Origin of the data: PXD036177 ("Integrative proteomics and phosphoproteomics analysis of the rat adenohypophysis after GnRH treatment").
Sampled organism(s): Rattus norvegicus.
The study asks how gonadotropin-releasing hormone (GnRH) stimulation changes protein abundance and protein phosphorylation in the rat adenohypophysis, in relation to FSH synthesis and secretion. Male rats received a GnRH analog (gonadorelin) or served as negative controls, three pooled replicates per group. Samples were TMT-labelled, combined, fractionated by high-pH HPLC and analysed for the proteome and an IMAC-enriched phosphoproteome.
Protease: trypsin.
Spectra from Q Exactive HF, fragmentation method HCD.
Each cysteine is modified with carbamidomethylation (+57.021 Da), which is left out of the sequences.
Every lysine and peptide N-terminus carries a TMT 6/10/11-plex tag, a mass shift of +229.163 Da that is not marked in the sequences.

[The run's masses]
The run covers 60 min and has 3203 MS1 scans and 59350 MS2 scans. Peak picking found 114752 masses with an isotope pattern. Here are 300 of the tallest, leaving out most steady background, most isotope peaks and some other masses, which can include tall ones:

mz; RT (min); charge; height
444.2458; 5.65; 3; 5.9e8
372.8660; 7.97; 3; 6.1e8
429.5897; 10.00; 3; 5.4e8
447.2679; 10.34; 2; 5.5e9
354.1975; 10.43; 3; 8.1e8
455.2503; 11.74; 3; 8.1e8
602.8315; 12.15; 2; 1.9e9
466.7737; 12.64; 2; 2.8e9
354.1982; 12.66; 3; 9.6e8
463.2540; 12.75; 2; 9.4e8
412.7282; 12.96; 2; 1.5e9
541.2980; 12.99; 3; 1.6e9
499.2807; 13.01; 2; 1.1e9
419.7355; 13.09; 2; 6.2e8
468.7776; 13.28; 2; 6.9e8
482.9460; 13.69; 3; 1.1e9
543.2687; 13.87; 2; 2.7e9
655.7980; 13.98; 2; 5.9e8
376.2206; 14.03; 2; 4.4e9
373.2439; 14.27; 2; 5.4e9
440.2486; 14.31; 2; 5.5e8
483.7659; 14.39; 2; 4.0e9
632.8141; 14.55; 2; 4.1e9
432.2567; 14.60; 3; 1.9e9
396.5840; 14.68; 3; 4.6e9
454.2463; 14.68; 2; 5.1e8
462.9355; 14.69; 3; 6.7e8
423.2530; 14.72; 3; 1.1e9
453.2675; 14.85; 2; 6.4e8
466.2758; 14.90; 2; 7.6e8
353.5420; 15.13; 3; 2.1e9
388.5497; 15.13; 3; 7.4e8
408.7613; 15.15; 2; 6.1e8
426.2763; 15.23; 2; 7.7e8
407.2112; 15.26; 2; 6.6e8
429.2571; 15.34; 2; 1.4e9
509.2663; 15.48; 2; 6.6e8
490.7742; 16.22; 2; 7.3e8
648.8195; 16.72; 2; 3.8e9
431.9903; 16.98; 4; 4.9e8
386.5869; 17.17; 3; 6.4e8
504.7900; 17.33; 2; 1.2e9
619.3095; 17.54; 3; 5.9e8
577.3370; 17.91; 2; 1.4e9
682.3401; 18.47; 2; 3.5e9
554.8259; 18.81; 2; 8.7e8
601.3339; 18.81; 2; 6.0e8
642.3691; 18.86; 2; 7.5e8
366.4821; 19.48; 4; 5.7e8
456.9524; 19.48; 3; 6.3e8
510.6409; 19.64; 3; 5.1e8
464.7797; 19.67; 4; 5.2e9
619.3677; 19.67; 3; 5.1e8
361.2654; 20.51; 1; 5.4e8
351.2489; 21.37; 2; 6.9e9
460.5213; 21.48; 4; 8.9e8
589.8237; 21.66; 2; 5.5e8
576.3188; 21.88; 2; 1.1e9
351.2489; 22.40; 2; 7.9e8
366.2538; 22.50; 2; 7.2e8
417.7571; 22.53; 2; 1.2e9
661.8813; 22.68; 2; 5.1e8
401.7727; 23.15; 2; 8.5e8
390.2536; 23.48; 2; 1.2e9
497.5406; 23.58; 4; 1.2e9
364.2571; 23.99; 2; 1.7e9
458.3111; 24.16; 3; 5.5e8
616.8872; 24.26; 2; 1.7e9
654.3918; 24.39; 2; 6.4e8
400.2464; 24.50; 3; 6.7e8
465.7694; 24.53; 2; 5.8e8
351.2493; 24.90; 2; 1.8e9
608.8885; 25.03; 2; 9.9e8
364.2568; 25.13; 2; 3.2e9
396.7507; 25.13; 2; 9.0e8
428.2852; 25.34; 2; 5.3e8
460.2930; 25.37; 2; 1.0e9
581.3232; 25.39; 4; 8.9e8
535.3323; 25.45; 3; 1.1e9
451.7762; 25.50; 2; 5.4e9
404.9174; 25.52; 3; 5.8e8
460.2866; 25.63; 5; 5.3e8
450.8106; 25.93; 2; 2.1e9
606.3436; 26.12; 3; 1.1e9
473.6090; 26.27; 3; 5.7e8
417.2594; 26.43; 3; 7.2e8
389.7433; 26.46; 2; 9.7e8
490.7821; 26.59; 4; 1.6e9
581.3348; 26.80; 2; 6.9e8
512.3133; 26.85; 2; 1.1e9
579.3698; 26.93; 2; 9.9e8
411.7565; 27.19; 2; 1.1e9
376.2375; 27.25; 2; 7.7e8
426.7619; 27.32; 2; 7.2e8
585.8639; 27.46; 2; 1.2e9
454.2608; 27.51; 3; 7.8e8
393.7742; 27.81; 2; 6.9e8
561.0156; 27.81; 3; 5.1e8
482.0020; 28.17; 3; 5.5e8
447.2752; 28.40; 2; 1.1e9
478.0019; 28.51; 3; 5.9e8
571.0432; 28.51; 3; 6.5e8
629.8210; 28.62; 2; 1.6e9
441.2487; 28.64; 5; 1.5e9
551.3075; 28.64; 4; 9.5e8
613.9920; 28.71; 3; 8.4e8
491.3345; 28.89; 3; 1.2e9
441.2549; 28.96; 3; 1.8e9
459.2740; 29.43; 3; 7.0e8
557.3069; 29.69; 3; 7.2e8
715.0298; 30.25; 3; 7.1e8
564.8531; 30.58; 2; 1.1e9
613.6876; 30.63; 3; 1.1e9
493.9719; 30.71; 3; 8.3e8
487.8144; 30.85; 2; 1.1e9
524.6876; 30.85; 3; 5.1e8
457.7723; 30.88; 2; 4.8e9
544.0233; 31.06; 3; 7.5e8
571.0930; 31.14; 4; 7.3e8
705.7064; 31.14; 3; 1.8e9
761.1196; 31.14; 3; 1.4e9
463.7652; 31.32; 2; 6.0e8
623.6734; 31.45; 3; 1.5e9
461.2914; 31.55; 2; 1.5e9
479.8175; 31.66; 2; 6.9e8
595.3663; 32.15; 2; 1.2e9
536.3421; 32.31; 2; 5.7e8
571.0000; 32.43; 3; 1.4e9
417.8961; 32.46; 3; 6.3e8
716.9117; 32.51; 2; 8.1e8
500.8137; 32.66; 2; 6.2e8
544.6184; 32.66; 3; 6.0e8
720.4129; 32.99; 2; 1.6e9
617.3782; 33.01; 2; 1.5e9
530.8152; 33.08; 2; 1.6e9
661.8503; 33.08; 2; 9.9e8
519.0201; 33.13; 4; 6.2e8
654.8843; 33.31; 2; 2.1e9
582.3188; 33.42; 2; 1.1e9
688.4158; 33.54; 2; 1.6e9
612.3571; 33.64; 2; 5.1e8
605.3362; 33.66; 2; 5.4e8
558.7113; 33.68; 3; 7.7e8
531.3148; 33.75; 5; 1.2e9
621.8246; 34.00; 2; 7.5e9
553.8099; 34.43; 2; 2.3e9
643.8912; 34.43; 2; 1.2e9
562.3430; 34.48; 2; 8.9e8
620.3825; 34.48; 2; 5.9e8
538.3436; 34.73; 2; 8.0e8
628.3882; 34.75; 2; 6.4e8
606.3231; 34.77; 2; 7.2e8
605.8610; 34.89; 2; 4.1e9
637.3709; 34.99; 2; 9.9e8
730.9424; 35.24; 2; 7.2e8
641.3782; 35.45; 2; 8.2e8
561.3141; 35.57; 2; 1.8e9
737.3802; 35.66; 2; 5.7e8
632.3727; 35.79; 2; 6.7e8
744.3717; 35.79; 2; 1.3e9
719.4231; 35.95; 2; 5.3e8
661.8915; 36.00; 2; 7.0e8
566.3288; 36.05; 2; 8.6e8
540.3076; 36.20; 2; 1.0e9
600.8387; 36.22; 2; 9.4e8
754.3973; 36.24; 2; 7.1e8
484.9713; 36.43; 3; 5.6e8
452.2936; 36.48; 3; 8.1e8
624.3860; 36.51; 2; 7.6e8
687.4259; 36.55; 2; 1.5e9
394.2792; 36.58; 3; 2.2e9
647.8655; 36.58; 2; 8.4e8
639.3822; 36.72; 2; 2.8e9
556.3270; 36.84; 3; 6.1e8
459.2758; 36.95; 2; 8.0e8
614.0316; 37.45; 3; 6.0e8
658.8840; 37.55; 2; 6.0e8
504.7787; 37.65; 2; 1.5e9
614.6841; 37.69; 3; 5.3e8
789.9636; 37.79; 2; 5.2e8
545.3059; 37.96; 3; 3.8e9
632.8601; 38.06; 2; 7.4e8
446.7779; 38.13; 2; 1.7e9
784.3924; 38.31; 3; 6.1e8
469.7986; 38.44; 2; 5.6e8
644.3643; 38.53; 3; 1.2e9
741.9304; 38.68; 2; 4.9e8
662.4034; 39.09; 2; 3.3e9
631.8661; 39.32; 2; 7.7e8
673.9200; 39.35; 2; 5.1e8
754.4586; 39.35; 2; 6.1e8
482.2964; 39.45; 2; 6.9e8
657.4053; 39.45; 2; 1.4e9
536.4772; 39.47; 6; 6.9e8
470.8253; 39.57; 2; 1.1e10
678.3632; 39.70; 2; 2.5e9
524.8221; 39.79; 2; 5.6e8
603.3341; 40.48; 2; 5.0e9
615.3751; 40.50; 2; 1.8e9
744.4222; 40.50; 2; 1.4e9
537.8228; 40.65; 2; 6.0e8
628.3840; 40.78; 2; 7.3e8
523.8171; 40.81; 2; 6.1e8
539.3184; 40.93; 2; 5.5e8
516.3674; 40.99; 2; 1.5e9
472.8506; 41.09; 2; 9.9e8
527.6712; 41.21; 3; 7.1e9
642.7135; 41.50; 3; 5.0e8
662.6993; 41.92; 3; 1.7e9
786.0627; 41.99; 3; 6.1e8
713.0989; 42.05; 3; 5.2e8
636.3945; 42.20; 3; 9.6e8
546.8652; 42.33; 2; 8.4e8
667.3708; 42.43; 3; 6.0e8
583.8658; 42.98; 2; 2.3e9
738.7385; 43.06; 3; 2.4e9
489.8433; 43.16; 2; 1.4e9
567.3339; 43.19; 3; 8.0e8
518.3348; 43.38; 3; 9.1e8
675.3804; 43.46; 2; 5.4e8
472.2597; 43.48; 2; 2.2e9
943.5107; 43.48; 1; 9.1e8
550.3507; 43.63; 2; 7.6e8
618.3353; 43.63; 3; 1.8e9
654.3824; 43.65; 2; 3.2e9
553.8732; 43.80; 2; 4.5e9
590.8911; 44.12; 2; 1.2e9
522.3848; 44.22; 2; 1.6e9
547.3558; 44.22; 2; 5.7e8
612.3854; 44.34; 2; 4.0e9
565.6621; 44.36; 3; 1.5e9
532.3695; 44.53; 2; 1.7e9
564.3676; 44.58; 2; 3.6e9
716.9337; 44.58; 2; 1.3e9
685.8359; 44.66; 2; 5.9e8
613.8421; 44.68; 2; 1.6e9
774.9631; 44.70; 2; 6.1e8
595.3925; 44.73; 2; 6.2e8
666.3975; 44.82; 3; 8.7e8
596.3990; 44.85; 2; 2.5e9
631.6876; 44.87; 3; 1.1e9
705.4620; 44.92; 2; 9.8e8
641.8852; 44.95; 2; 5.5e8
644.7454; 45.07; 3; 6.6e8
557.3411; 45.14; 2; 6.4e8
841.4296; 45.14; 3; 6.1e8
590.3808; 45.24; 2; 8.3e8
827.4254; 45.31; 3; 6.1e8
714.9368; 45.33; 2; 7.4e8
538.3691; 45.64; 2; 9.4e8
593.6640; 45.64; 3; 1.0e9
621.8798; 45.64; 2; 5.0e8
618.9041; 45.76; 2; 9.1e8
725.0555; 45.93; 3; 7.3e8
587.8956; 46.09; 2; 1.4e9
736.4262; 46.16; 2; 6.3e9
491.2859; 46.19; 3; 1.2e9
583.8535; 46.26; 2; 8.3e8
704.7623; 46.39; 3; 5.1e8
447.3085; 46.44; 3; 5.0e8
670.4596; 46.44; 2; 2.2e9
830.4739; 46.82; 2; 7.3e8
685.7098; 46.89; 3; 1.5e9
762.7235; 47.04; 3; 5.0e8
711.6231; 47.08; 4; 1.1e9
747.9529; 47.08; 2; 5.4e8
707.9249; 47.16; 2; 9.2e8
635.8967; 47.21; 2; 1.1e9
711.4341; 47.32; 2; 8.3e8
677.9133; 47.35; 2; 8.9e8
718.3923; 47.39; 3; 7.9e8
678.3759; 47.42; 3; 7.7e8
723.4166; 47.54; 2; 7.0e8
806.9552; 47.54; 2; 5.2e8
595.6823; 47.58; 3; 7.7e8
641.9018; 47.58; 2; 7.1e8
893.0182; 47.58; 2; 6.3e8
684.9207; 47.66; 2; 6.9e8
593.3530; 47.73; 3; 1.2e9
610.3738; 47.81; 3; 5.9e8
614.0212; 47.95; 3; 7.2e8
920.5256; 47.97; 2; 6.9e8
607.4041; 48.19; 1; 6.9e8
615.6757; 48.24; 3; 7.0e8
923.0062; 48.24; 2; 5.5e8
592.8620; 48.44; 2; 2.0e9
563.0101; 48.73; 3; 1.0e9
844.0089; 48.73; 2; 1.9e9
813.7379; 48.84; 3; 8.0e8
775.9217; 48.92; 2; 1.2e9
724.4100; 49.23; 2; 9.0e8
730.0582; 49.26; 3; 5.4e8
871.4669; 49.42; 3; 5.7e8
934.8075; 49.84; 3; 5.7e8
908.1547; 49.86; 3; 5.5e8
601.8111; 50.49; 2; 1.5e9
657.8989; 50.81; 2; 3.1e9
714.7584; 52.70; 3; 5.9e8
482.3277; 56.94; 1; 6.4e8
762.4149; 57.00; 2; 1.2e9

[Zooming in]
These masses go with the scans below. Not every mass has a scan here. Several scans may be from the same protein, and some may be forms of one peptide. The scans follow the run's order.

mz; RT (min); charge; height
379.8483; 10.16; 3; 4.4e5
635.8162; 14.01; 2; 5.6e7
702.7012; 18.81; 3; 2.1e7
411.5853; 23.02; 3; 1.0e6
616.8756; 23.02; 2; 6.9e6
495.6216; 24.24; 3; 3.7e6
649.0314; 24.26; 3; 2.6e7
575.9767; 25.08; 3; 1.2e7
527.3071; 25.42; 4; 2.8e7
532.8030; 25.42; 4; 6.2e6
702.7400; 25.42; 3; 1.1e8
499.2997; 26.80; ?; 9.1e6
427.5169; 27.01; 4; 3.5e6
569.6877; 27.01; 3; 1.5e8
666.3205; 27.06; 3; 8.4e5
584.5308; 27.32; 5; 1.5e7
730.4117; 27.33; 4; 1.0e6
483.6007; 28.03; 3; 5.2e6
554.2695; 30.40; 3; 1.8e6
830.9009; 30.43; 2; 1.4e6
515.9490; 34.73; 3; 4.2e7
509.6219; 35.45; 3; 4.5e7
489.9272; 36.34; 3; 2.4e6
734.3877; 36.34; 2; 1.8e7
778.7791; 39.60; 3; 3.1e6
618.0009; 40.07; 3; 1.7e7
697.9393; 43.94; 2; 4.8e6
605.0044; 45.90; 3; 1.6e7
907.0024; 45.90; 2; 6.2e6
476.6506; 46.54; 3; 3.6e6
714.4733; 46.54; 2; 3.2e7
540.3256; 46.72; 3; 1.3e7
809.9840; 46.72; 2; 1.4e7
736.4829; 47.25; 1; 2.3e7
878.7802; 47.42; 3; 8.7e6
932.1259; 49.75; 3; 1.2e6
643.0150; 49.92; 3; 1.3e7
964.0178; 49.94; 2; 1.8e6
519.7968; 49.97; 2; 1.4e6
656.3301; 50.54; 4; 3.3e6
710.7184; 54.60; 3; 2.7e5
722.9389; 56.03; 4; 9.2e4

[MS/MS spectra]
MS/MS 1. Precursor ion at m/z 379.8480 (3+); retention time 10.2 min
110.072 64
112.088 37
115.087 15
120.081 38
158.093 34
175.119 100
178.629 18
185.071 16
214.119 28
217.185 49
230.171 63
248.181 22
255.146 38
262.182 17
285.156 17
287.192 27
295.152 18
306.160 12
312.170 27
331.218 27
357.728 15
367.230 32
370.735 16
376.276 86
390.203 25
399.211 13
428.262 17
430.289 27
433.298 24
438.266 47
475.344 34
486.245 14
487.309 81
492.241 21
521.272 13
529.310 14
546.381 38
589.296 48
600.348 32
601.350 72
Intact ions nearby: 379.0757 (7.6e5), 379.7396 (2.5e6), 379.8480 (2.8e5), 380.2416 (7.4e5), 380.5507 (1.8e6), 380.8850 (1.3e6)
Rank 1: CFDSSHR (prob. 95%)
Protein: Ectonucleotide pyrophosphatase/phosphodiesterase family member 3 (Enpp3, P97675)
What each peak is: y1 = 175.119; y3 = 399.211; y4 = 486.245; b1 = 390.203; y1-NH3 = 158.093; y2-NH3 = 295.152; immonium H = 110.072; immonium R-NH3 = 112.088; immonium F = 120.081; intact tag = 230.171

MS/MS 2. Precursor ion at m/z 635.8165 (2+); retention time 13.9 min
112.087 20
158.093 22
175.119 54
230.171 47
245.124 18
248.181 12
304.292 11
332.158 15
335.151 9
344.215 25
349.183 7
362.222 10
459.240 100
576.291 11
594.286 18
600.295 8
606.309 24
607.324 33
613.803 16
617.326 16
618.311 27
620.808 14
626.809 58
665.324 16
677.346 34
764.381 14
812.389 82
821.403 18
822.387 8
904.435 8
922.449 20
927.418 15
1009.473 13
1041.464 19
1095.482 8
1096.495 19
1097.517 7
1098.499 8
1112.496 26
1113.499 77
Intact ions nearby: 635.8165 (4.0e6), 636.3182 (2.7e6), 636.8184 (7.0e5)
Rank 1: NDFASGTSSR (prob. 99%)
Protein: Glycerol-3-phosphate dehydrogenase, mitochondrial (Gpd2, P35571)
What each peak is: y1 = 175.119; y3 = 349.183; y6 = 594.286; y7 = 665.324; y8 = 812.389; y9 = 927.418; b1 = 344.215; b2 = 459.240; b3 = 606.309; b4 = 677.346; b5 = 764.381; b6 = 821.403; b7 = 922.449; b8 = 1009.473; y1-NH3 = 158.093; y2-NH3 = 245.124; y3-NH3 = 332.158; b7-H2O = 904.435; precursor-H2O++ = 626.809; immonium R-NH3 = 112.087; intact tag = 230.171

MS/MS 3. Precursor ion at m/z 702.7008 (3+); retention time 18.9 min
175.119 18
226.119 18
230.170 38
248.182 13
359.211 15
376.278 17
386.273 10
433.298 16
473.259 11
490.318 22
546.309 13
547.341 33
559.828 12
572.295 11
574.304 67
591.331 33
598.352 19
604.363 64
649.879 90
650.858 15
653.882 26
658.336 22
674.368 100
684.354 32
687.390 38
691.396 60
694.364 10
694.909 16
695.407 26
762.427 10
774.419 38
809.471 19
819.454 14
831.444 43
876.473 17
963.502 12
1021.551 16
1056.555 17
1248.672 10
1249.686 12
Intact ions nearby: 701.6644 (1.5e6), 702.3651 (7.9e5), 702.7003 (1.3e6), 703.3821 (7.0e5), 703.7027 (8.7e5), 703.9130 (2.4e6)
Rank 1: ESQLSGPQSSGGASGGGGK (prob. 99%)
Protein: AFG3 like matrix AAA peptidase subunit 2 (Afg3l2, F1LN92)
What each peak is: y1 = 376.278; y2 = 433.298; y3 = 490.318; y4 = 547.341; y5 = 604.363; y6 = 691.396; y7 = 762.427; y8 = 819.454; y9 = 876.473; y10 = 963.502; b1 = 359.211; b3 = 574.304; b4 = 687.390; b5 = 774.419; b6 = 831.444; b8 = 1056.555; y6-NH3 = 674.368; y10-H2O++ = 473.259; y14-NH3++ = 658.336; a3 = 546.309; internal PQ = 226.119; intact tag = 230.170

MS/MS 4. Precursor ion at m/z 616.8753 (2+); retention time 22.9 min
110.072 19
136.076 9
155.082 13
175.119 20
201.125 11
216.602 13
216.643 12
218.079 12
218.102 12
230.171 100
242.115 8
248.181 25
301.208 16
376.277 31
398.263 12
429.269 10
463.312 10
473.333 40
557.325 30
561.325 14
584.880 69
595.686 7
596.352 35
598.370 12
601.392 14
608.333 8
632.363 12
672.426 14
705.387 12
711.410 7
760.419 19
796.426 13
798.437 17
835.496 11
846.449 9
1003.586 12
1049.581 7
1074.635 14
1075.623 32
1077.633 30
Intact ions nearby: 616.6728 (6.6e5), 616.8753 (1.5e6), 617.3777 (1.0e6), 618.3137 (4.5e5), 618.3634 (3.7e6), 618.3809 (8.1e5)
Rank 1: PAYAGAPK (prob. 98%)
Protein: Lupus La protein homolog (Ssb, P38656)
What each peak is: y1 = 376.277; y2 = 473.333; y4 = 601.392; y5 = 672.426; y6 = 835.496; b2 = 398.263; b3 = 561.325; b4 = 632.363; b6 = 760.419; immonium Y = 136.076; intact tag = 230.171

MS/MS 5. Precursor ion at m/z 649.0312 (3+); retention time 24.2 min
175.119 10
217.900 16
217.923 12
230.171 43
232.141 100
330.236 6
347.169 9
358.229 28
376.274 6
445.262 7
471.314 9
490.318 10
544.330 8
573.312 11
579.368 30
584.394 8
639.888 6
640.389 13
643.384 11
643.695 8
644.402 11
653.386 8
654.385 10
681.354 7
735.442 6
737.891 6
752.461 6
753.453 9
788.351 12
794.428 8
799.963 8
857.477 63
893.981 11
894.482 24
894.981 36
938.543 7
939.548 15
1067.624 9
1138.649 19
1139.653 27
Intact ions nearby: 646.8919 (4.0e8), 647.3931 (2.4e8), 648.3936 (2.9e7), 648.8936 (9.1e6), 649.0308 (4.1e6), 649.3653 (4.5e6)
Rank 1: QLISEKPSQEDGR (prob. 99%)
Protein: Guided entry of tail-anchored proteins factor CAMLG (Camlg, Q6DGG9)
What each peak is: y1 = 175.119; y2 = 232.141; y3 = 347.169; y7 = 788.351; y8++ = 573.312; y10++ = 681.354; y11++ = 737.891; y12++ = 794.428; b1 = 358.229; b2 = 471.314; b3 = 584.394; b6++ = 579.368; b9++ = 735.442; b10++ = 799.963; b11++ = 857.477; a1 = 330.236; intact tag = 230.171

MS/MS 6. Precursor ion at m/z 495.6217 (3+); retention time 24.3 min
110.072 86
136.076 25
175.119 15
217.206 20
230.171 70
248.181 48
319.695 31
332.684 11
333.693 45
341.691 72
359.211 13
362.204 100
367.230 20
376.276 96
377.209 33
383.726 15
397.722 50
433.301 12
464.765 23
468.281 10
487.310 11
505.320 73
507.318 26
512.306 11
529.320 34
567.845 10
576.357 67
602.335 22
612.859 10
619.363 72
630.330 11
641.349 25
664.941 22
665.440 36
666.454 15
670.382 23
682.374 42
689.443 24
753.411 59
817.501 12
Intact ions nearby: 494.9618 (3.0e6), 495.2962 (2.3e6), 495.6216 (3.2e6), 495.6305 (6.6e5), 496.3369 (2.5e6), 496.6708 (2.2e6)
Rank 1: HLSDAINEK (prob. 99%)
Protein: AFG3 like matrix AAA peptidase subunit 2 (Afg3l2, F1LN92)
What each peak is: y1 = 376.276; y2 = 505.320; y3 = 619.363; b1 = 367.230; b4 = 682.374; b4++ = 341.691; b5 = 753.411; b5++ = 377.209; y2-H2O = 487.310; y3-NH3 = 602.335; b4-H2O++ = 332.684; immonium H = 110.072; intact tag = 230.171
Probably co-isolated: ELGHGALAEK (3+), giving b3 = 529.320; y3 = 576.357; y4 = 689.443; y6 = 817.501

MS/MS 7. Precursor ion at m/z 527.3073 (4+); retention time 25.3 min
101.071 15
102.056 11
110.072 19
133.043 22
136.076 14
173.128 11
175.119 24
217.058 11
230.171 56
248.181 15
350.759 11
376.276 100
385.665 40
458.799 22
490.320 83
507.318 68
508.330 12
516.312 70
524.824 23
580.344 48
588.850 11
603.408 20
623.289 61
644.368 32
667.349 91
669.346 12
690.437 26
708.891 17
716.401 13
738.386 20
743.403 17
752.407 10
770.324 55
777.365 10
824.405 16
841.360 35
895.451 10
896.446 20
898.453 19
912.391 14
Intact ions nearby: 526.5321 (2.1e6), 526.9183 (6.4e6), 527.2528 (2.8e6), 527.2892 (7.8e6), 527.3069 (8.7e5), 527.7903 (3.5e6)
Rank 1: KITDDQQESLNK (prob. 99%)
Protein: Lupus La protein homolog (Ssb, P38656)
What each peak is: y1 = 376.276; y2 = 490.320; y3 = 603.408; y4 = 690.437; b2++ = 350.759; b4++ = 458.799; b5++ = 516.312; b6++ = 580.344; b7++ = 644.368; b8++ = 708.891; b9++ = 752.407; b9-H2O++ = 743.403; immonium Q = 101.071; immonium E = 102.056; intact tag = 230.171
Probably co-isolated: YDDM[+15.9949]AACMK (3+), giving y2 = 507.318; b3 = 623.289; y3 = 667.349; y4 = 738.386; b4 = 770.324; b5 = 841.360

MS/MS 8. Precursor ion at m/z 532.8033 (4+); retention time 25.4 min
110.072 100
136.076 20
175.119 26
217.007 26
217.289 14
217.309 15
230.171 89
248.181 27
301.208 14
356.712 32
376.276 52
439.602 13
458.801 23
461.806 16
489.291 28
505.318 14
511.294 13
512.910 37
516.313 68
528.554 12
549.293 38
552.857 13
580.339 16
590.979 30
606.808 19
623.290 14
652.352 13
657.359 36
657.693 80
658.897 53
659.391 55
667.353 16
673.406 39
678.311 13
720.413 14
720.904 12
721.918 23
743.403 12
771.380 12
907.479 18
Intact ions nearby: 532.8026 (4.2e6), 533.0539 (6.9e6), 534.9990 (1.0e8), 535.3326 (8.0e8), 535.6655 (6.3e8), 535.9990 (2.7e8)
Rank 1: KITDDQQESLNK + a sodium ion in place of a proton (+21.982 Da) (site open) (prob. 30%) or anything else (prob. 70%)
Protein: Lupus La protein homolog (Ssb, P38656), if the peptide is right
What each peak is: y1 = 376.276; y7++ = 549.293; y8++ = 606.808; y11++ = 771.380; b4++ = 458.801; b5++ = 516.313; b6++ = 580.339; y4-NH3 = 673.406; precursor-NH3++++ = 528.554; intact tag = 230.171

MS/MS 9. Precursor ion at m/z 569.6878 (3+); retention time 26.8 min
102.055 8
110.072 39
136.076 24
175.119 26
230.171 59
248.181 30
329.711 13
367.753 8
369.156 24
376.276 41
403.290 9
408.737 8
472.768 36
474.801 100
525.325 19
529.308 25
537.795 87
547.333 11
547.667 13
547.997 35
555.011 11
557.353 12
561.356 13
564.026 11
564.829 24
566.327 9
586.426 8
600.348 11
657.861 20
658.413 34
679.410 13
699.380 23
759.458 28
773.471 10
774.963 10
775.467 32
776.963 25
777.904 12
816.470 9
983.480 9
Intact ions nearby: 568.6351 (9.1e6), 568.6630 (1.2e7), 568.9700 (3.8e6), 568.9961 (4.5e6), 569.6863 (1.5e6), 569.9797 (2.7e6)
Rank 1: KFVDTPGQK (prob. 99%)
Protein: Lupus La protein homolog (Ssb, P38656)
What each peak is: y1 = 376.276; y3 = 561.356; y4 = 658.413; y4++ = 329.711; y5 = 759.458; b2++ = 367.753; b4++ = 474.801; b5++ = 525.325; intact tag = 230.171

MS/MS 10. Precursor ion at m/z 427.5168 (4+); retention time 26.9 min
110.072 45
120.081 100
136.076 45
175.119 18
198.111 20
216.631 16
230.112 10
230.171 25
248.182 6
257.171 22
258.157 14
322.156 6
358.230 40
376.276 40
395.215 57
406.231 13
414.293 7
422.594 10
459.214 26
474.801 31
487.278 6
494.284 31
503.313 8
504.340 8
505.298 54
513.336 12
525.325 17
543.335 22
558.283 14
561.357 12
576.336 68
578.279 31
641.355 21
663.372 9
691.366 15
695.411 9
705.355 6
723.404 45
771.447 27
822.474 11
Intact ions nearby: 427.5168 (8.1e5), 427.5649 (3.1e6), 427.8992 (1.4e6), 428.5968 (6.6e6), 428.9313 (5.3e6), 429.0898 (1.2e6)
The same neutral mass as scan 9, in a different charge state and at about the same time. Shared peaks include that scan's b4++, b5++, y1 and y3.
Rank 1: KFVDTPGQK (prob. 99%)
Protein: Lupus La protein homolog (Ssb, P38656)
What each peak is: y1 = 376.276; y2 = 504.340; y3 = 561.357; y7++ = 487.278; b4++ = 474.801; b5++ = 525.325; immonium F = 120.081; intact tag = 230.171
Probably co-isolated: QFAFVHM[+15.9949]R (3+), giving y1 = 175.119; y2 = 322.156; y3 = 459.214; b2 = 505.298; y4 = 558.283; b3 = 576.336; y5 = 705.355; b4 = 723.404; b5 = 822.474

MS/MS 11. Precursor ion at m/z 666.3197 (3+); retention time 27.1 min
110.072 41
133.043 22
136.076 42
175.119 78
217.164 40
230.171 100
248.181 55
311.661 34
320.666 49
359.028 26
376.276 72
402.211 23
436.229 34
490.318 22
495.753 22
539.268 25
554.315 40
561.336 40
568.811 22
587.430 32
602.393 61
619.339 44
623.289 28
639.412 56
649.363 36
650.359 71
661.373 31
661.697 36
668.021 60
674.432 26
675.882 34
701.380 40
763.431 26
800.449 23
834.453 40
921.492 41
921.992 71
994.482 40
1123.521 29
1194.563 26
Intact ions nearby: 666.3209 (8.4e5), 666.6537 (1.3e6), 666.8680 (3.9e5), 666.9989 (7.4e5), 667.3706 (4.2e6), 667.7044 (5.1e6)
Rank 1: GDHTYAECCLTVVSR (prob. 99%)
Protein: Membrane-associated phosphatidylinositol transfer protein 1 (Pitpnm1, Q5U2N3)
What each peak is: y1 = 175.119; y5 = 561.336; y7 = 834.453; y8 = 994.482; y9 = 1123.521; y10 = 1194.563; b4++ = 320.666; b4-H2O++ = 311.661; immonium H = 110.072; immonium C(cam) = 133.043; immonium Y = 136.076; intact tag = 230.171

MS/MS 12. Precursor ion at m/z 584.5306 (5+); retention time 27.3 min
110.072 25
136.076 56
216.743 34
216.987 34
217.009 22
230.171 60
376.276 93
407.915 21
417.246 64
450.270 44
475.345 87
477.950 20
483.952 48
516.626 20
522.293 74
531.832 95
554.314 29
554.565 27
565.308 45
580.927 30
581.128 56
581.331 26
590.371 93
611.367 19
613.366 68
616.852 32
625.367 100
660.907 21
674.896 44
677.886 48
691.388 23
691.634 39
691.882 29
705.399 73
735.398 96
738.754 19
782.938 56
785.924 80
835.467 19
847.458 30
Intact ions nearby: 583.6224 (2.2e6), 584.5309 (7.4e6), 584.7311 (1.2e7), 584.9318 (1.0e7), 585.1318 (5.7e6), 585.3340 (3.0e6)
Rank 1: RSPSRPLPEVTDEYKN[+0.9840]DVK (prob. 99%)
Protein: Lupus La protein homolog (Ssb, P38656)
What each peak is: y1 = 376.276; y2 = 475.345; y3 = 590.371; y4 = 705.399; y5++ = 531.832; y6++ = 613.366; y7++ = 677.886; y8++ = 735.398; y9++ = 785.924; b9++ = 625.367; b9+++ = 417.246; b10++ = 674.896; b10+++ = 450.270; b11+++ = 483.952; b12++ = 782.938; b12+++ = 522.293; b13++ = 847.458; b13+++ = 565.308; b15+++ = 738.754; b9-NH3++ = 616.852; precursor-H2O^5 = 580.927; precursor-NH3^5 = 581.128; immonium Y = 136.076; intact tag = 230.171; precursor-NH3^5 iso1 = 581.331

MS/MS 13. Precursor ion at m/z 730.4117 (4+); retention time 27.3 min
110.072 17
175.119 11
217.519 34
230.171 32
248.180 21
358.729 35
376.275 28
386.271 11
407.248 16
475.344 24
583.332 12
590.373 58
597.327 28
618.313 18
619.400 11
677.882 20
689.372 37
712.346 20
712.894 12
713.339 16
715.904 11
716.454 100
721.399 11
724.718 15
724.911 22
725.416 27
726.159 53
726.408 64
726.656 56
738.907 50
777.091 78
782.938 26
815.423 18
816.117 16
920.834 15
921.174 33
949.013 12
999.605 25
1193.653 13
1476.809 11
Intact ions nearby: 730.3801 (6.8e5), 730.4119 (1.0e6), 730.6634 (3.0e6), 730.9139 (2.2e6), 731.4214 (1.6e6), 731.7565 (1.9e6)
The same neutral mass as scan 12, at another charge and at about the same time. Recurring here: that scan's b12++, y1, y2, y3 and y7++.
Rank 1: RSPSRPLPEVTDEYKN[+0.9840]DVK (prob. 90%)
Protein: Lupus La protein homolog (Ssb, P38656)
What each peak is: y1 = 376.275; y2 = 475.344; y3 = 590.373; y7++ = 677.882; y17+++ = 816.117; b1 = 386.271; b5++ = 407.248; b11++ = 725.416; b12++ = 782.938; b16+++ = 777.091; b17+++ = 815.423; precursor-NH3++++ = 726.159; intact tag = 230.171; precursor-NH3++++ iso1 = 726.408; precursor-NH3++++ iso2 = 726.656

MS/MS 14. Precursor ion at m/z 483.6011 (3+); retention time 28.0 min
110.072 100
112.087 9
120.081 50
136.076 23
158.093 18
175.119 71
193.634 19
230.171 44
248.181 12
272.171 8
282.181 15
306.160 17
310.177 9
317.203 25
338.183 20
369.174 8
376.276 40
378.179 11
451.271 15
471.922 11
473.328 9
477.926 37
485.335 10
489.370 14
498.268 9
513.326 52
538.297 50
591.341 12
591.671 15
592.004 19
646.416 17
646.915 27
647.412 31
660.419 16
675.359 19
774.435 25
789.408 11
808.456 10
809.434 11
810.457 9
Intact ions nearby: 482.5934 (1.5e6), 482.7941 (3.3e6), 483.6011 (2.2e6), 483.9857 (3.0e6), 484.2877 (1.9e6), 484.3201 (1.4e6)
Rank 1: SPVFNHSLYR (prob. 99%)
Protein: Mediator of RNA polymerase II transcription subunit 15 (Med15, A6JSK4)
What each peak is: y1 = 175.119; y2 = 338.183; y3 = 451.271; y4 = 538.297; y5 = 675.359; y6 = 789.408; b1 = 317.203; b3 = 513.326; b5 = 774.435; y1-NH3 = 158.093; a3 = 485.335; precursor-NH3+++ = 477.926; immonium H = 110.072; immonium R-NH3 = 112.087; immonium F = 120.081; immonium Y = 136.076; intact tag = 230.171

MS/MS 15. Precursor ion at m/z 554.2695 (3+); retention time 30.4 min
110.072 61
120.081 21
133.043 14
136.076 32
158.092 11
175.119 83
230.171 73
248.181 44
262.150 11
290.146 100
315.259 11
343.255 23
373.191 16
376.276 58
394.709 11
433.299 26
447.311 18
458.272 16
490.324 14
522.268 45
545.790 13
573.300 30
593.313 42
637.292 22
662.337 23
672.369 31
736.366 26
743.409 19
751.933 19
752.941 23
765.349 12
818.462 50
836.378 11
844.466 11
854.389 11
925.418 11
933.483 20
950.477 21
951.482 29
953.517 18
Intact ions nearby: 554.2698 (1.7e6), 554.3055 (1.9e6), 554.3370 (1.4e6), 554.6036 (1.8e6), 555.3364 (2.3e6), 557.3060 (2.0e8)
Rank 1: EYACTAVDM[+15.9949]ISR (prob. 99%)
Protein: Glycerol-3-phosphate dehydrogenase, mitochondrial (Gpd2, P35571)
What each peak is: y1 = 175.119; y2 = 262.150; y5 = 637.292; y6 = 736.366; b2 = 522.268; b3 = 593.313; b5 = 854.389; b6 = 925.418; y1-NH3 = 158.092; y4-CH4SO = 458.272; y5-CH4SO = 573.300; y6-CH4SO = 672.369; b5-H2O = 836.378; immonium C(cam) = 133.043; immonium Y = 136.076; intact tag = 230.171

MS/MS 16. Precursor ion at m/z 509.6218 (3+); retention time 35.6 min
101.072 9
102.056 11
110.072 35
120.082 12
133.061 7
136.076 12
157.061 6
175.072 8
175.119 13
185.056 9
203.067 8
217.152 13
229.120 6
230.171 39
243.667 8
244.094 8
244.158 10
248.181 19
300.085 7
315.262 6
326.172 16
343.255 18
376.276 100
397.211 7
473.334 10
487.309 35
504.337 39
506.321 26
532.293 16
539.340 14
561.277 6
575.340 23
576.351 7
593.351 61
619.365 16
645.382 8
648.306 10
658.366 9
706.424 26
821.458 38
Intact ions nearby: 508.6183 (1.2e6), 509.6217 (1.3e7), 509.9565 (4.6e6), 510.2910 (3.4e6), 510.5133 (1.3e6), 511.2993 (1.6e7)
Rank 1: LYSLDSDQK (prob. 99%)
Protein: AP-3 complex subunit beta (Ap3b2, A0ABK0LE23)
What each peak is: y1 = 376.276; y2 = 504.337; y3 = 619.365; b1 = 343.255; b2 = 506.321; b3 = 593.351; b4 = 706.424; b5 = 821.458; y2-NH3 = 487.309; y2-NH3++ = 244.158; b3-H2O = 575.340; a1 = 315.262; internal DS-CO = 175.072; internal DS-H2O = 185.056; internal DS = 203.067; internal LD = 229.120; internal DQ = 244.094; immonium Q = 101.072; immonium Y = 136.076; intact tag = 230.171

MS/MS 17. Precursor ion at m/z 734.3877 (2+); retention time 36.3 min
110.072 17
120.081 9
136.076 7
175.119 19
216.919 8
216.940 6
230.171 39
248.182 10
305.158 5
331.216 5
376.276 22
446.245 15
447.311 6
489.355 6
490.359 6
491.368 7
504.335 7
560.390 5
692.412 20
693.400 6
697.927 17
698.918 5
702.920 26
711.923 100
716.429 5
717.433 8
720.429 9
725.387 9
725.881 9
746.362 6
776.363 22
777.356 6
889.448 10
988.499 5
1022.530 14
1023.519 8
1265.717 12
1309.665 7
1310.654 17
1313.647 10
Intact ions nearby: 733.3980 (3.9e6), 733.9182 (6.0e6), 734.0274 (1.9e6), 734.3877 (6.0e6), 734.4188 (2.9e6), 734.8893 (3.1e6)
Rank 1: TDSQDLVASFR (prob. 99%)
Protein: Retinoblastoma-binding protein 5 (Rbbp5, A6IC52)
What each peak is: y1 = 175.119; y6 = 692.412; y9 = 1022.530; b1 = 331.216; b2 = 446.245; b5 = 776.363; b6 = 889.448; y2-NH3 = 305.158; precursor-H2O++ = 725.387; precursor-NH3++ = 725.881; immonium F = 120.081; intact tag = 230.171

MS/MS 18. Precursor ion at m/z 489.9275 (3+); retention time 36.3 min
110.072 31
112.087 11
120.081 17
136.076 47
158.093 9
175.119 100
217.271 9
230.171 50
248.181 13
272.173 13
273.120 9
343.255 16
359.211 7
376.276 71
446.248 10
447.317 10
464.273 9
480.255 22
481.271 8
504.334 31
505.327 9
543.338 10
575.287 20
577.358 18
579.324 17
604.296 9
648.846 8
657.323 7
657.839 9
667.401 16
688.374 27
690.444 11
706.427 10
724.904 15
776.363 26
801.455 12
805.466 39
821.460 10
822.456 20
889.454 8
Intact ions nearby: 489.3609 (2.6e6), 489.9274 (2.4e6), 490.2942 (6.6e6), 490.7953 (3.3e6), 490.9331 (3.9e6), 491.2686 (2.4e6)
The same neutral mass as scan 17, at another charge and at about the same time. The peaks in common include that scan's b2, b5, b6 and y1.
Rank 1: TDSQDLVASFR (prob. 99%)
Protein: Retinoblastoma-binding protein 5 (Rbbp5, A6IC52)
What each peak is: y1 = 175.119; y4 = 480.255; y5 = 579.324; b2 = 446.248; b5 = 776.363; b6 = 889.454; y1-NH3 = 158.093; immonium R-NH3 = 112.087; immonium F = 120.081; intact tag = 230.171

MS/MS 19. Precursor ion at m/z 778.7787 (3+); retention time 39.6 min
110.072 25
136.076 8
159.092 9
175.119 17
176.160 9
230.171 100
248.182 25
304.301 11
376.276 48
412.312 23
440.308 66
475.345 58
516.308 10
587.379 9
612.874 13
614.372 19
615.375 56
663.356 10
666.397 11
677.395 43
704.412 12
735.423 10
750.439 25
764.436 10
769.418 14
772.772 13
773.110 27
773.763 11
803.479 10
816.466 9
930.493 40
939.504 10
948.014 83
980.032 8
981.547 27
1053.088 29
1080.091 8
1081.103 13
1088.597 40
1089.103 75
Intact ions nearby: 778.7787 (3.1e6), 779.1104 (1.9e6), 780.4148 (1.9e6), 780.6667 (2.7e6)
Rank 1: PLPEVTDEYKNDVK (prob. 99%)
Protein: Lupus La protein homolog (Ssb, P38656)
What each peak is: y1 = 376.276; y2 = 475.345; y4 = 704.412; y6++ = 612.874; y7++ = 677.395; y12++ = 948.014; b2 = 440.308; b4 = 666.397; b7 = 981.547; b12++ = 930.493; b13++ = 980.032; y12-NH3++ = 939.504; a2 = 412.312; precursor-H2O+++ = 772.772; precursor-NH3+++ = 773.110; immonium Y = 136.076; intact tag = 230.171

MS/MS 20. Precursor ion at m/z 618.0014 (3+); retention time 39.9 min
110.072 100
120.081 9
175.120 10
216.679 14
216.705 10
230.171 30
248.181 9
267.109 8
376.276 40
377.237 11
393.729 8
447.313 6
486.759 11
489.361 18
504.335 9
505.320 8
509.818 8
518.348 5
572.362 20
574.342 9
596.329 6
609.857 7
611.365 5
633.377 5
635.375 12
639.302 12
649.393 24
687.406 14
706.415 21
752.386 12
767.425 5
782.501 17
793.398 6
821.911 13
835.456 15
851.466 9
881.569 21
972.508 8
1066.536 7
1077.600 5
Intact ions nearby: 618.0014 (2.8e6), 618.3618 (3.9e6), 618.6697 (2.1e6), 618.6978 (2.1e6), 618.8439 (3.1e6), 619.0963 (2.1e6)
Rank 1: MYDLVAGSHCLK (prob. 99%)
Protein: Glycerol-3-phosphate dehydrogenase, mitochondrial (Gpd2, P35571)
What each peak is: y1 = 376.276; y2 = 489.361; y3 = 649.393; y4++ = 393.729; b3 = 639.302; b4 = 752.386; immonium H = 110.072; intact tag = 230.171
Probably co-isolated: GVSVPLVHEAMQK (3+), giving y2 = 504.335; b4 = 572.362; y3 = 635.375; y4 = 706.415; b6 = 782.501; y5 = 835.456; b7 = 881.569

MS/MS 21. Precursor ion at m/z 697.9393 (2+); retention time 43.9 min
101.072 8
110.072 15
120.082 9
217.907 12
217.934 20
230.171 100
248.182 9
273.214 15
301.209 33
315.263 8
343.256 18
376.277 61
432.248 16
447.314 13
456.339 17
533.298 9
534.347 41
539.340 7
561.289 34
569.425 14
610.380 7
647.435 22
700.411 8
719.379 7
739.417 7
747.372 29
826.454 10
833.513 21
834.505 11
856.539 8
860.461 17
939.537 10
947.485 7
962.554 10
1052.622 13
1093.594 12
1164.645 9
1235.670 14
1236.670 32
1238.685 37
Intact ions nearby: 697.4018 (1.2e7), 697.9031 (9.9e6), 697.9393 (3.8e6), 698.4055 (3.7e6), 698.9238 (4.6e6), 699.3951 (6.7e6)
Rank 1: ILISEAYK (prob. 99%)
Protein: AFG3 like matrix AAA peptidase subunit 2 (Afg3l2, F1LN92)
What each peak is: y1 = 376.277; y2 = 539.340; y3 = 610.380; y4 = 739.417; y5 = 826.454; y6 = 939.537; y7 = 1052.622; b1 = 343.256; b2 = 456.339; b3 = 569.425; b6 = 856.539; a1 = 315.263; intact tag = 230.171
Probably co-isolated: AMEWISAK (2+), giving b2 = 432.248; y2 = 447.314; y3 = 534.347; b3 = 561.289; y4 = 647.435; b4 = 747.372; y5 = 833.513; b5 = 860.461; b6 = 947.485; y6 = 962.554; y7 = 1093.594

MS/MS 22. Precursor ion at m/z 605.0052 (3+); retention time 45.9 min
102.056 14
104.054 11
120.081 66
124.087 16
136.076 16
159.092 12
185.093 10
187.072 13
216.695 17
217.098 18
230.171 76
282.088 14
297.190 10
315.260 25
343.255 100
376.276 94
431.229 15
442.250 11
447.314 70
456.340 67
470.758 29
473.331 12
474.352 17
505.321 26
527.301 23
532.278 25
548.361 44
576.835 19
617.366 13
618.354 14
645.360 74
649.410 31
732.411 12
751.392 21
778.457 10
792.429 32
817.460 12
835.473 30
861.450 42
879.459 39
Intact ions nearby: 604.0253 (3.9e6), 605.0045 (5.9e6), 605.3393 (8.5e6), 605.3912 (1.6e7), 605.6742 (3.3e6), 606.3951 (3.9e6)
Rank 1: GMGGLFSVGETTAK (prob. 99%)
Protein: AFG3 like matrix AAA peptidase subunit 2 (Afg3l2, F1LN92)
What each peak is: y1 = 376.276; y2 = 447.314; y3 = 548.361; y4 = 649.410; y5 = 778.457; y6 = 835.473; b4 = 532.278; b5 = 645.360; b6 = 792.429; b7 = 879.459; y6-H2O = 817.460; b7-H2O = 861.450; a5 = 617.366; internal GE = 187.072; immonium E = 102.056; immonium M = 104.054; immonium F = 120.081; intact tag = 230.171

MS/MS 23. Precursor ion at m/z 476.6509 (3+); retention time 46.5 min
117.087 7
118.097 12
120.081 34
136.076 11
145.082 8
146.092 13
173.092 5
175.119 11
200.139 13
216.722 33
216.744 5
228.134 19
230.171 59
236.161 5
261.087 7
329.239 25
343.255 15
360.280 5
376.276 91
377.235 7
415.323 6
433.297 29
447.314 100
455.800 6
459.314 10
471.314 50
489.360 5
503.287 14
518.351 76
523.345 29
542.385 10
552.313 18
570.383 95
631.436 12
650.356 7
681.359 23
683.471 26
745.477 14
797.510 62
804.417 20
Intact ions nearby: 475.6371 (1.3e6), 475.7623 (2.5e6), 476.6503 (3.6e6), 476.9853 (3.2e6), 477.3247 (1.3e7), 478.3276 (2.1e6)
Rank 1: LQVINLAAK (prob. 99%)
Protein: AP-3 complex subunit beta (Ap3b2, A0ABK0LE23)
What each peak is: y1 = 376.276; y2 = 447.314; y3 = 518.351; y4 = 631.436; y5 = 745.477; b1 = 343.255; b2 = 471.314; b3 = 570.383; b4 = 683.471; b5 = 797.510; a3 = 542.385; internal QV-CO = 200.139; internal QV = 228.134; intact tag = 230.171

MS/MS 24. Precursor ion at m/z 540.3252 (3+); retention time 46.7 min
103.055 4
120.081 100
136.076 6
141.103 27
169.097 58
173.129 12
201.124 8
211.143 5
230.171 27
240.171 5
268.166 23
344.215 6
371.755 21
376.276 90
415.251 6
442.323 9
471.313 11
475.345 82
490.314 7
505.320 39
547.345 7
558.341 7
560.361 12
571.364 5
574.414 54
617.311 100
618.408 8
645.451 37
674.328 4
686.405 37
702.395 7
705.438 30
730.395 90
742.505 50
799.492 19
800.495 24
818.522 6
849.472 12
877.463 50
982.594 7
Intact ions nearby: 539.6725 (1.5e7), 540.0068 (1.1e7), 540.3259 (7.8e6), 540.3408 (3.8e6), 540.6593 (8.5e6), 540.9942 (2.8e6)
Rank 1: NASDLFPAVVK (prob. 99%)
Protein: AP-3 complex subunit beta (Ap3b2, A0ABK0LE23)
What each peak is: y1 = 376.276; y2 = 475.345; y3 = 574.414; y4 = 645.451; y5 = 742.505; y5++ = 371.755; b1 = 344.215; b2 = 415.251; b4 = 617.311; b5 = 730.395; b6 = 877.463; a5 = 702.395; a6 = 849.472; internal PA-CO = 141.103; internal PA = 169.097; internal PAV = 268.166; immonium F = 120.081; intact tag = 230.171

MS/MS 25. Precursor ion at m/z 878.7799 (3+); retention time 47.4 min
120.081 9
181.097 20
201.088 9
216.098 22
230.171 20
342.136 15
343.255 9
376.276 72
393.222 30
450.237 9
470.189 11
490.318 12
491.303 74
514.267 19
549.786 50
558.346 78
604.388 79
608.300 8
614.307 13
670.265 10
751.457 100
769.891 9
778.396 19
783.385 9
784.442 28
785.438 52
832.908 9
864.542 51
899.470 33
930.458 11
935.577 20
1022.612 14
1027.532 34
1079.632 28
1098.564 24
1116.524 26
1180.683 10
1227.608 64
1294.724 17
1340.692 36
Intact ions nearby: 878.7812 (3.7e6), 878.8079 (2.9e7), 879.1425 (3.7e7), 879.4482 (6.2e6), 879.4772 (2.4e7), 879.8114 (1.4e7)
Rank 1: no peptide assigned
Several fragments fit a peptide of similar m/z: LSQPEDQAEINTGSALFIDK (3+), giving y1 = 376.276; y2 = 491.303; b3 = 558.346; y3 = 604.388; y4 = 751.457; b5 = 784.442; y5 = 864.542; b6 = 899.470; y6 = 935.577; y7 = 1022.612; b7 = 1027.532; y8 = 1079.632; b8 = 1098.564; y9 = 1180.683; b9 = 1227.608; y10 = 1294.724; b10 = 1340.692

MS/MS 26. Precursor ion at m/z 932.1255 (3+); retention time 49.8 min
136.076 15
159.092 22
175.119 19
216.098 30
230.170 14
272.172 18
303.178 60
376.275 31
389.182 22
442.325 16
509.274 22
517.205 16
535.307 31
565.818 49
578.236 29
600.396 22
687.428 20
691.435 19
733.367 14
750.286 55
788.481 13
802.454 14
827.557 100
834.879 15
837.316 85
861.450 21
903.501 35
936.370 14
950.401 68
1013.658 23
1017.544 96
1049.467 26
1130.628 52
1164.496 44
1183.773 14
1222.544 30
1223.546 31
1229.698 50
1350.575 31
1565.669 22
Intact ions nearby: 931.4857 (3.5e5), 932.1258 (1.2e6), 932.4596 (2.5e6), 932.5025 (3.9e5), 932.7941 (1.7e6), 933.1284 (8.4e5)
Rank 1: LVSASTDNIVSQWDVLSGDCDQR (prob. 99%)
Protein: Retinoblastoma-binding protein 5 (Rbbp5, A6IC52)
What each peak is: y1 = 175.119; y2 = 303.178; y4 = 578.236; y6 = 750.286; y7 = 837.316; y8 = 950.401; y9 = 1049.467; y10 = 1164.496; y11 = 1350.575; y13 = 1565.669; b2 = 442.325; b4 = 600.396; b5 = 687.428; b7 = 903.501; b8 = 1017.544; b9 = 1130.628; b10 = 1229.698; internal SQ = 216.098; internal SQWD = 517.205; immonium W = 159.092; intact tag = 230.170

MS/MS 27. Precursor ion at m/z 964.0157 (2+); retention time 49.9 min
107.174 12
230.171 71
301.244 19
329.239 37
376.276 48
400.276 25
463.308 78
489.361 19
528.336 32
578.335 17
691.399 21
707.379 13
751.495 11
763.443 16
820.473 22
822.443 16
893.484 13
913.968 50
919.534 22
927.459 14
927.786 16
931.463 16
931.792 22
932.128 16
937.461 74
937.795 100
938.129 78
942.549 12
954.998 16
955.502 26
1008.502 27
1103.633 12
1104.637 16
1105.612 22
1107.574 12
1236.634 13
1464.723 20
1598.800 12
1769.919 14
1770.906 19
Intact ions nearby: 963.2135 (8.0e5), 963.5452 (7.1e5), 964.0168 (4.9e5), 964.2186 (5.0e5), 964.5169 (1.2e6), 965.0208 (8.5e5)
Rank 1: VAQYMADVLEDSK (prob. 99%)
Protein: V-type proton ATPase subunit C 1 (Atp6v1c1, Q5FVI6)
What each peak is: y1 = 376.276; y2 = 463.308; y3 = 578.335; y4 = 707.379; y5 = 820.473; y6 = 919.534; y9 = 1236.634; y12 = 1598.800; b1 = 329.239; b2 = 400.276; b3 = 528.336; b4 = 691.399; b5 = 822.443; b6 = 893.484; b7 = 1008.502; b8 = 1107.574; b11 = 1464.723; a1 = 301.244; precursor-NH3++ = 955.502; intact tag = 230.171

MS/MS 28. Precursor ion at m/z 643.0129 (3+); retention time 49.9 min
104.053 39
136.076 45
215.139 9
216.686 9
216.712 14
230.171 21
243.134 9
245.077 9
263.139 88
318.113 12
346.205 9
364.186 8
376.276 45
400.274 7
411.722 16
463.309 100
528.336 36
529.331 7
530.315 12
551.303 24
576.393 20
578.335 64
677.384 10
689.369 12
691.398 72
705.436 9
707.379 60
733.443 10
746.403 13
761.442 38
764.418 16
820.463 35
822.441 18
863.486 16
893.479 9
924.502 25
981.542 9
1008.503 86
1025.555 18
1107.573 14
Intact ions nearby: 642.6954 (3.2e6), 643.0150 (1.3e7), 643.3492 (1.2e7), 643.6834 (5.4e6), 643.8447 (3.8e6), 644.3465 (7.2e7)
The same neutral mass as scan 27, at another charge and at about the same time. Recurring here: scan 27's b6, b7, b8, y1, y2, y3, y4 and y5.
Rank 1: VAQYMADVLEDSK (prob. 99%)
Protein: V-type proton ATPase subunit C 1 (Atp6v1c1, Q5FVI6)
What each peak is: y1 = 376.276; y2 = 463.309; y3 = 578.335; y4 = 707.379; y5 = 820.463; b2 = 400.274; b3 = 528.336; b4 = 691.398; b5 = 822.441; b6 = 893.479; b7 = 1008.503; b8 = 1107.573; y4-H2O = 689.369; internal LE-CO = 215.139; internal LE = 243.134; internal ED = 245.077; internal MAD = 318.113; immonium M = 104.053; immonium Y = 136.076; intact tag = 230.171
Probably co-isolated: NSVFSVLDEEISK (3+), giving b3 = 530.315; y3 = 576.393; b4 = 677.384; y4 = 705.436; b5 = 764.418; b6 = 863.486

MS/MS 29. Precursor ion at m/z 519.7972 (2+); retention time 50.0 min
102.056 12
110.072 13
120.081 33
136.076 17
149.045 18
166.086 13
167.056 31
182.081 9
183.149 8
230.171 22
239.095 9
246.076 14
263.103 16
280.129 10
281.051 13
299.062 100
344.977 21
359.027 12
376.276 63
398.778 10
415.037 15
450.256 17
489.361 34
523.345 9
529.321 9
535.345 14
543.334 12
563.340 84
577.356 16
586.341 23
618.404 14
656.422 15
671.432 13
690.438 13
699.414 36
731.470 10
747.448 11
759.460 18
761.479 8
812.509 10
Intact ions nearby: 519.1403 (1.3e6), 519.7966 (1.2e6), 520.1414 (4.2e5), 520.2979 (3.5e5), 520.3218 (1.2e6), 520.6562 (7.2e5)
Rank 1: YGLPVNF (prob. 95%)
Protein: V-type proton ATPase subunit C 1 (Atp6v1c1, Q5FVI6) (or a close relative)
What each peak is: y1 = 166.086; y2 = 280.129; b2 = 450.256; b3 = 563.340; b5 = 759.460; y2-NH3 = 263.103; a3 = 535.345; a5 = 731.470; immonium F = 120.081; immonium Y = 136.076; intact tag = 230.171

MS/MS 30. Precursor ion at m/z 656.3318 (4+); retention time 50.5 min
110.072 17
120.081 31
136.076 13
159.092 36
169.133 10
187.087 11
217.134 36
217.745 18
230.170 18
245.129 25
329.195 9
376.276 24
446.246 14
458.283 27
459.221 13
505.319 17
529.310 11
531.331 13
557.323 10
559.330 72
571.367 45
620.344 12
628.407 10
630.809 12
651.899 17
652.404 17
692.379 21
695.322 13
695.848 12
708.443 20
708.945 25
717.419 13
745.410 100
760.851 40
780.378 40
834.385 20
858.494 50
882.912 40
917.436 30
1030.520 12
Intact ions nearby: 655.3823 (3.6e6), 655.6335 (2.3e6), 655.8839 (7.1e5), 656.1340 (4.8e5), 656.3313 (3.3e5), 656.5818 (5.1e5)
Rank 1: ESIWLPFMETELHCDEK (prob. 99%)
Protein: Serine hydrolase RBBP9 (Rbbp9, O88350)
What each peak is: y1 = 376.276; y2 = 505.319; y3 = 620.344; y4 = 780.378; y5 = 917.436; y5++ = 459.221; y6 = 1030.520; y8++ = 630.809; y10++ = 760.851; y11++ = 834.385; y12++ = 882.912; b2 = 446.246; b3 = 559.330; b4 = 745.410; b5 = 858.494; a3 = 531.331; a4 = 717.419; internal PF-CO = 217.134; internal PF = 245.129; immonium H = 110.072; immonium F = 120.081; immonium W = 159.092; intact tag = 230.170

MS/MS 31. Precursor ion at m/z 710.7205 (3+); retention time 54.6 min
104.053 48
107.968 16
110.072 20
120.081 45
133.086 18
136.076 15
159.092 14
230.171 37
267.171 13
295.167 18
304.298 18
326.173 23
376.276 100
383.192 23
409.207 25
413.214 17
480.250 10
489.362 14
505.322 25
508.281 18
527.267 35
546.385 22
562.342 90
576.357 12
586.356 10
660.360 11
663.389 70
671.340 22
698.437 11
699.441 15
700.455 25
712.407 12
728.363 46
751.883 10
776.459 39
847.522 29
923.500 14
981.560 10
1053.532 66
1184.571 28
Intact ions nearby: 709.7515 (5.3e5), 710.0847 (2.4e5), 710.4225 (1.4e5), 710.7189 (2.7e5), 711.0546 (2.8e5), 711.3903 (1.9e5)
Rank 1: FMYGPLDMVALTGEK (prob. 99%)
Protein: Membrane-associated phosphatidylinositol transfer protein 3 (Pitpnm3, M0RDK4)
What each peak is: y1 = 376.276; y2 = 505.322; y3 = 562.342; y4 = 663.389; y6 = 847.522; b2 = 508.281; b3 = 671.340; b4 = 728.363; b7 = 1053.532; b8 = 1184.571; internal PLD = 326.173; internal GPLD = 383.192; immonium M = 104.053; immonium F = 120.081; immonium Y = 136.076; intact tag = 230.171

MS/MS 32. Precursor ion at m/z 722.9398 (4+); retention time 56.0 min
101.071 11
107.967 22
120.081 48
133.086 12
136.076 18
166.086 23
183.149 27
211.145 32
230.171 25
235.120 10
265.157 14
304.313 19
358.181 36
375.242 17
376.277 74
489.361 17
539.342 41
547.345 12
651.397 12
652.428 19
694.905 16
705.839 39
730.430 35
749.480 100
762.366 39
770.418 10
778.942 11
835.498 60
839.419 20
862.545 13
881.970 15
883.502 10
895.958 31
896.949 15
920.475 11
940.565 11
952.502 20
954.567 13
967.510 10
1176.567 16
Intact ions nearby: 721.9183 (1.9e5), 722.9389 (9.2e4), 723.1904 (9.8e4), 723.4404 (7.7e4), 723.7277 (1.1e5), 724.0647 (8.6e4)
Rank 1: ANLLEIAPHLSAPLPIM[+15.9949]LPLYK (prob. 90%)
Protein: Glycerol-3-phosphate dehydrogenase, mitochondrial (Gpd2, P35571)
What each peak is: y1 = 376.277; y2 = 539.342; y3 = 652.428; y4 = 749.480; y4++ = 375.242; y5 = 862.545; b7 = 954.567; b10++ = 651.397; b11++ = 694.905; b12++ = 730.430; b13++ = 778.942; b14++ = 835.498; b16++ = 940.565; internal PL-CO = 183.149; internal PL = 211.145; internal PH = 235.120; internal PIM[+15.9949] = 358.181; immonium Y = 136.076; intact tag = 230.171

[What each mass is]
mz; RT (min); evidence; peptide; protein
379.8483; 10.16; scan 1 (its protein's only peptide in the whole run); CFDSSHR; Enpp3 (rests on one peptide)
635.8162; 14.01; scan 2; NDFASGTSSR; Gpd2
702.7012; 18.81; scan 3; ESQLSGPQSSGGASGGGGK; Afg3l2
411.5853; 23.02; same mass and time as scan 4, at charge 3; PAYAGAPK; Ssb
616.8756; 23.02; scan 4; PAYAGAPK; Ssb
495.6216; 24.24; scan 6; HLSDAINEK; Afg3l2
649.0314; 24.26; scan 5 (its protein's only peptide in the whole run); QLISEKPSQEDGR; Camlg (rests on one peptide)
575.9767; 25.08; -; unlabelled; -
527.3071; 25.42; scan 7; KITDDQQESLNK; Ssb
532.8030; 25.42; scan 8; KITDDQQESLNK with a sodium ion in place of a proton (+21.982 Da); the site is not settled (only a guess); Ssb, if the peptide is right
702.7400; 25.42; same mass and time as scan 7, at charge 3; KITDDQQESLNK; Ssb
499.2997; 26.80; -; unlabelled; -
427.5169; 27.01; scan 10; KFVDTPGQK; Ssb
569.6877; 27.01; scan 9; KFVDTPGQK; Ssb
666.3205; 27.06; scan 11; GDHTYAECCLTVVSR; Pitpnm1
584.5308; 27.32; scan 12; RSPSRPLPEVTDEYKN[+0.9840]DVK; Ssb
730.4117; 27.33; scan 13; RSPSRPLPEVTDEYKN[+0.9840]DVK; Ssb
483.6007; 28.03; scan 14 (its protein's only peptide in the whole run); SPVFNHSLYR; Med15 (rests on one peptide)
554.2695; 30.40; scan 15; EYACTAVDM[+15.9949]ISR; Gpd2
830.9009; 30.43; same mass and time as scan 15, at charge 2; EYACTAVDM[+15.9949]ISR; Gpd2
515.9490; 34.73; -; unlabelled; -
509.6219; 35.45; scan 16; LYSLDSDQK; Ap3b2
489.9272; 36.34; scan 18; TDSQDLVASFR; Rbbp5
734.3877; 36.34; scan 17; TDSQDLVASFR; Rbbp5
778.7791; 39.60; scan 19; PLPEVTDEYKNDVK; Ssb
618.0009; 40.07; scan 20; MYDLVAGSHCLK; Gpd2
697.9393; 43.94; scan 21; ILISEAYK; Afg3l2
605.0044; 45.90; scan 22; GMGGLFSVGETTAK; Afg3l2
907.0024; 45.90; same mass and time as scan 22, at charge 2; GMGGLFSVGETTAK; Afg3l2
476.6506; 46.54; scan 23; LQVINLAAK; Ap3b2
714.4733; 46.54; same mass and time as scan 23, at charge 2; LQVINLAAK; Ap3b2
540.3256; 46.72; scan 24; NASDLFPAVVK; Ap3b2
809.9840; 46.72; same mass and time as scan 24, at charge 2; NASDLFPAVVK; Ap3b2
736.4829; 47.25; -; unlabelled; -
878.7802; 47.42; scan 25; unlabelled; -
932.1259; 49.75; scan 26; LVSASTDNIVSQWDVLSGDCDQR; Rbbp5
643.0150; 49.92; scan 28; VAQYMADVLEDSK; Atp6v1c1
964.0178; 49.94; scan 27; VAQYMADVLEDSK; Atp6v1c1
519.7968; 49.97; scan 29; YGLPVNF; Atp6v1c1 (or a close relative)
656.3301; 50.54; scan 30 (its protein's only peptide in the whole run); ESIWLPFMETELHCDEK; Rbbp9 (rests on one peptide)
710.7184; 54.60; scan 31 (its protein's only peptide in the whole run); FMYGPLDMVALTGEK; Pitpnm3 (rests on one peptide)
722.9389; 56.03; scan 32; ANLLEIAPHLSAPLPIM[+15.9949]LPLYK; Gpd2

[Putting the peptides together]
- Scans 2, 15, 20 and 32: 4 peptides of Glycerol-3-phosphate dehydrogenase, mitochondrial (Gpd2, P35571). These scans cover residues 101-110, 145-166, 179-190 and 543-554 of its 727 residues.
- Scans 3, 6, 21 and 22: 4 peptides of AFG3 like matrix AAA peptidase subunit 2 (Afg3l2, F1LN92). These scans cover residues 98-116, 283-296, 534-542 and 702-709 of its 802 residues.
- Scans 4, 7, 9, 10, 12, 13 and 19: 5 peptides of Lupus La protein homolog (Ssb, P38656). These scans cover residues 91-109, 166-174, 316-327 and 360-367 of its 415 residues. Scan 8 may belong here too.
- Scans 16, 23 and 24: 3 peptides of AP-3 complex subunit beta (Ap3b2, A0ABK0LE23). These scans cover residues 113-123, 215-223 and 582-590 of its 1125 residues.
- Scans 17, 18 and 26: 2 peptides of Retinoblastoma-binding protein 5 (Rbbp5, A6IC52). These scans cover residues 81-103 and 180-190 of its 538 residues.
- Scans 27, 28 and 29: 2 peptides of V-type proton ATPase subunit C 1 (Atp6v1c1, Q5FVI6). These scans cover residues 72-84 and 310-316 of its 382 residues. 1 of the peptides could also come from a close relative.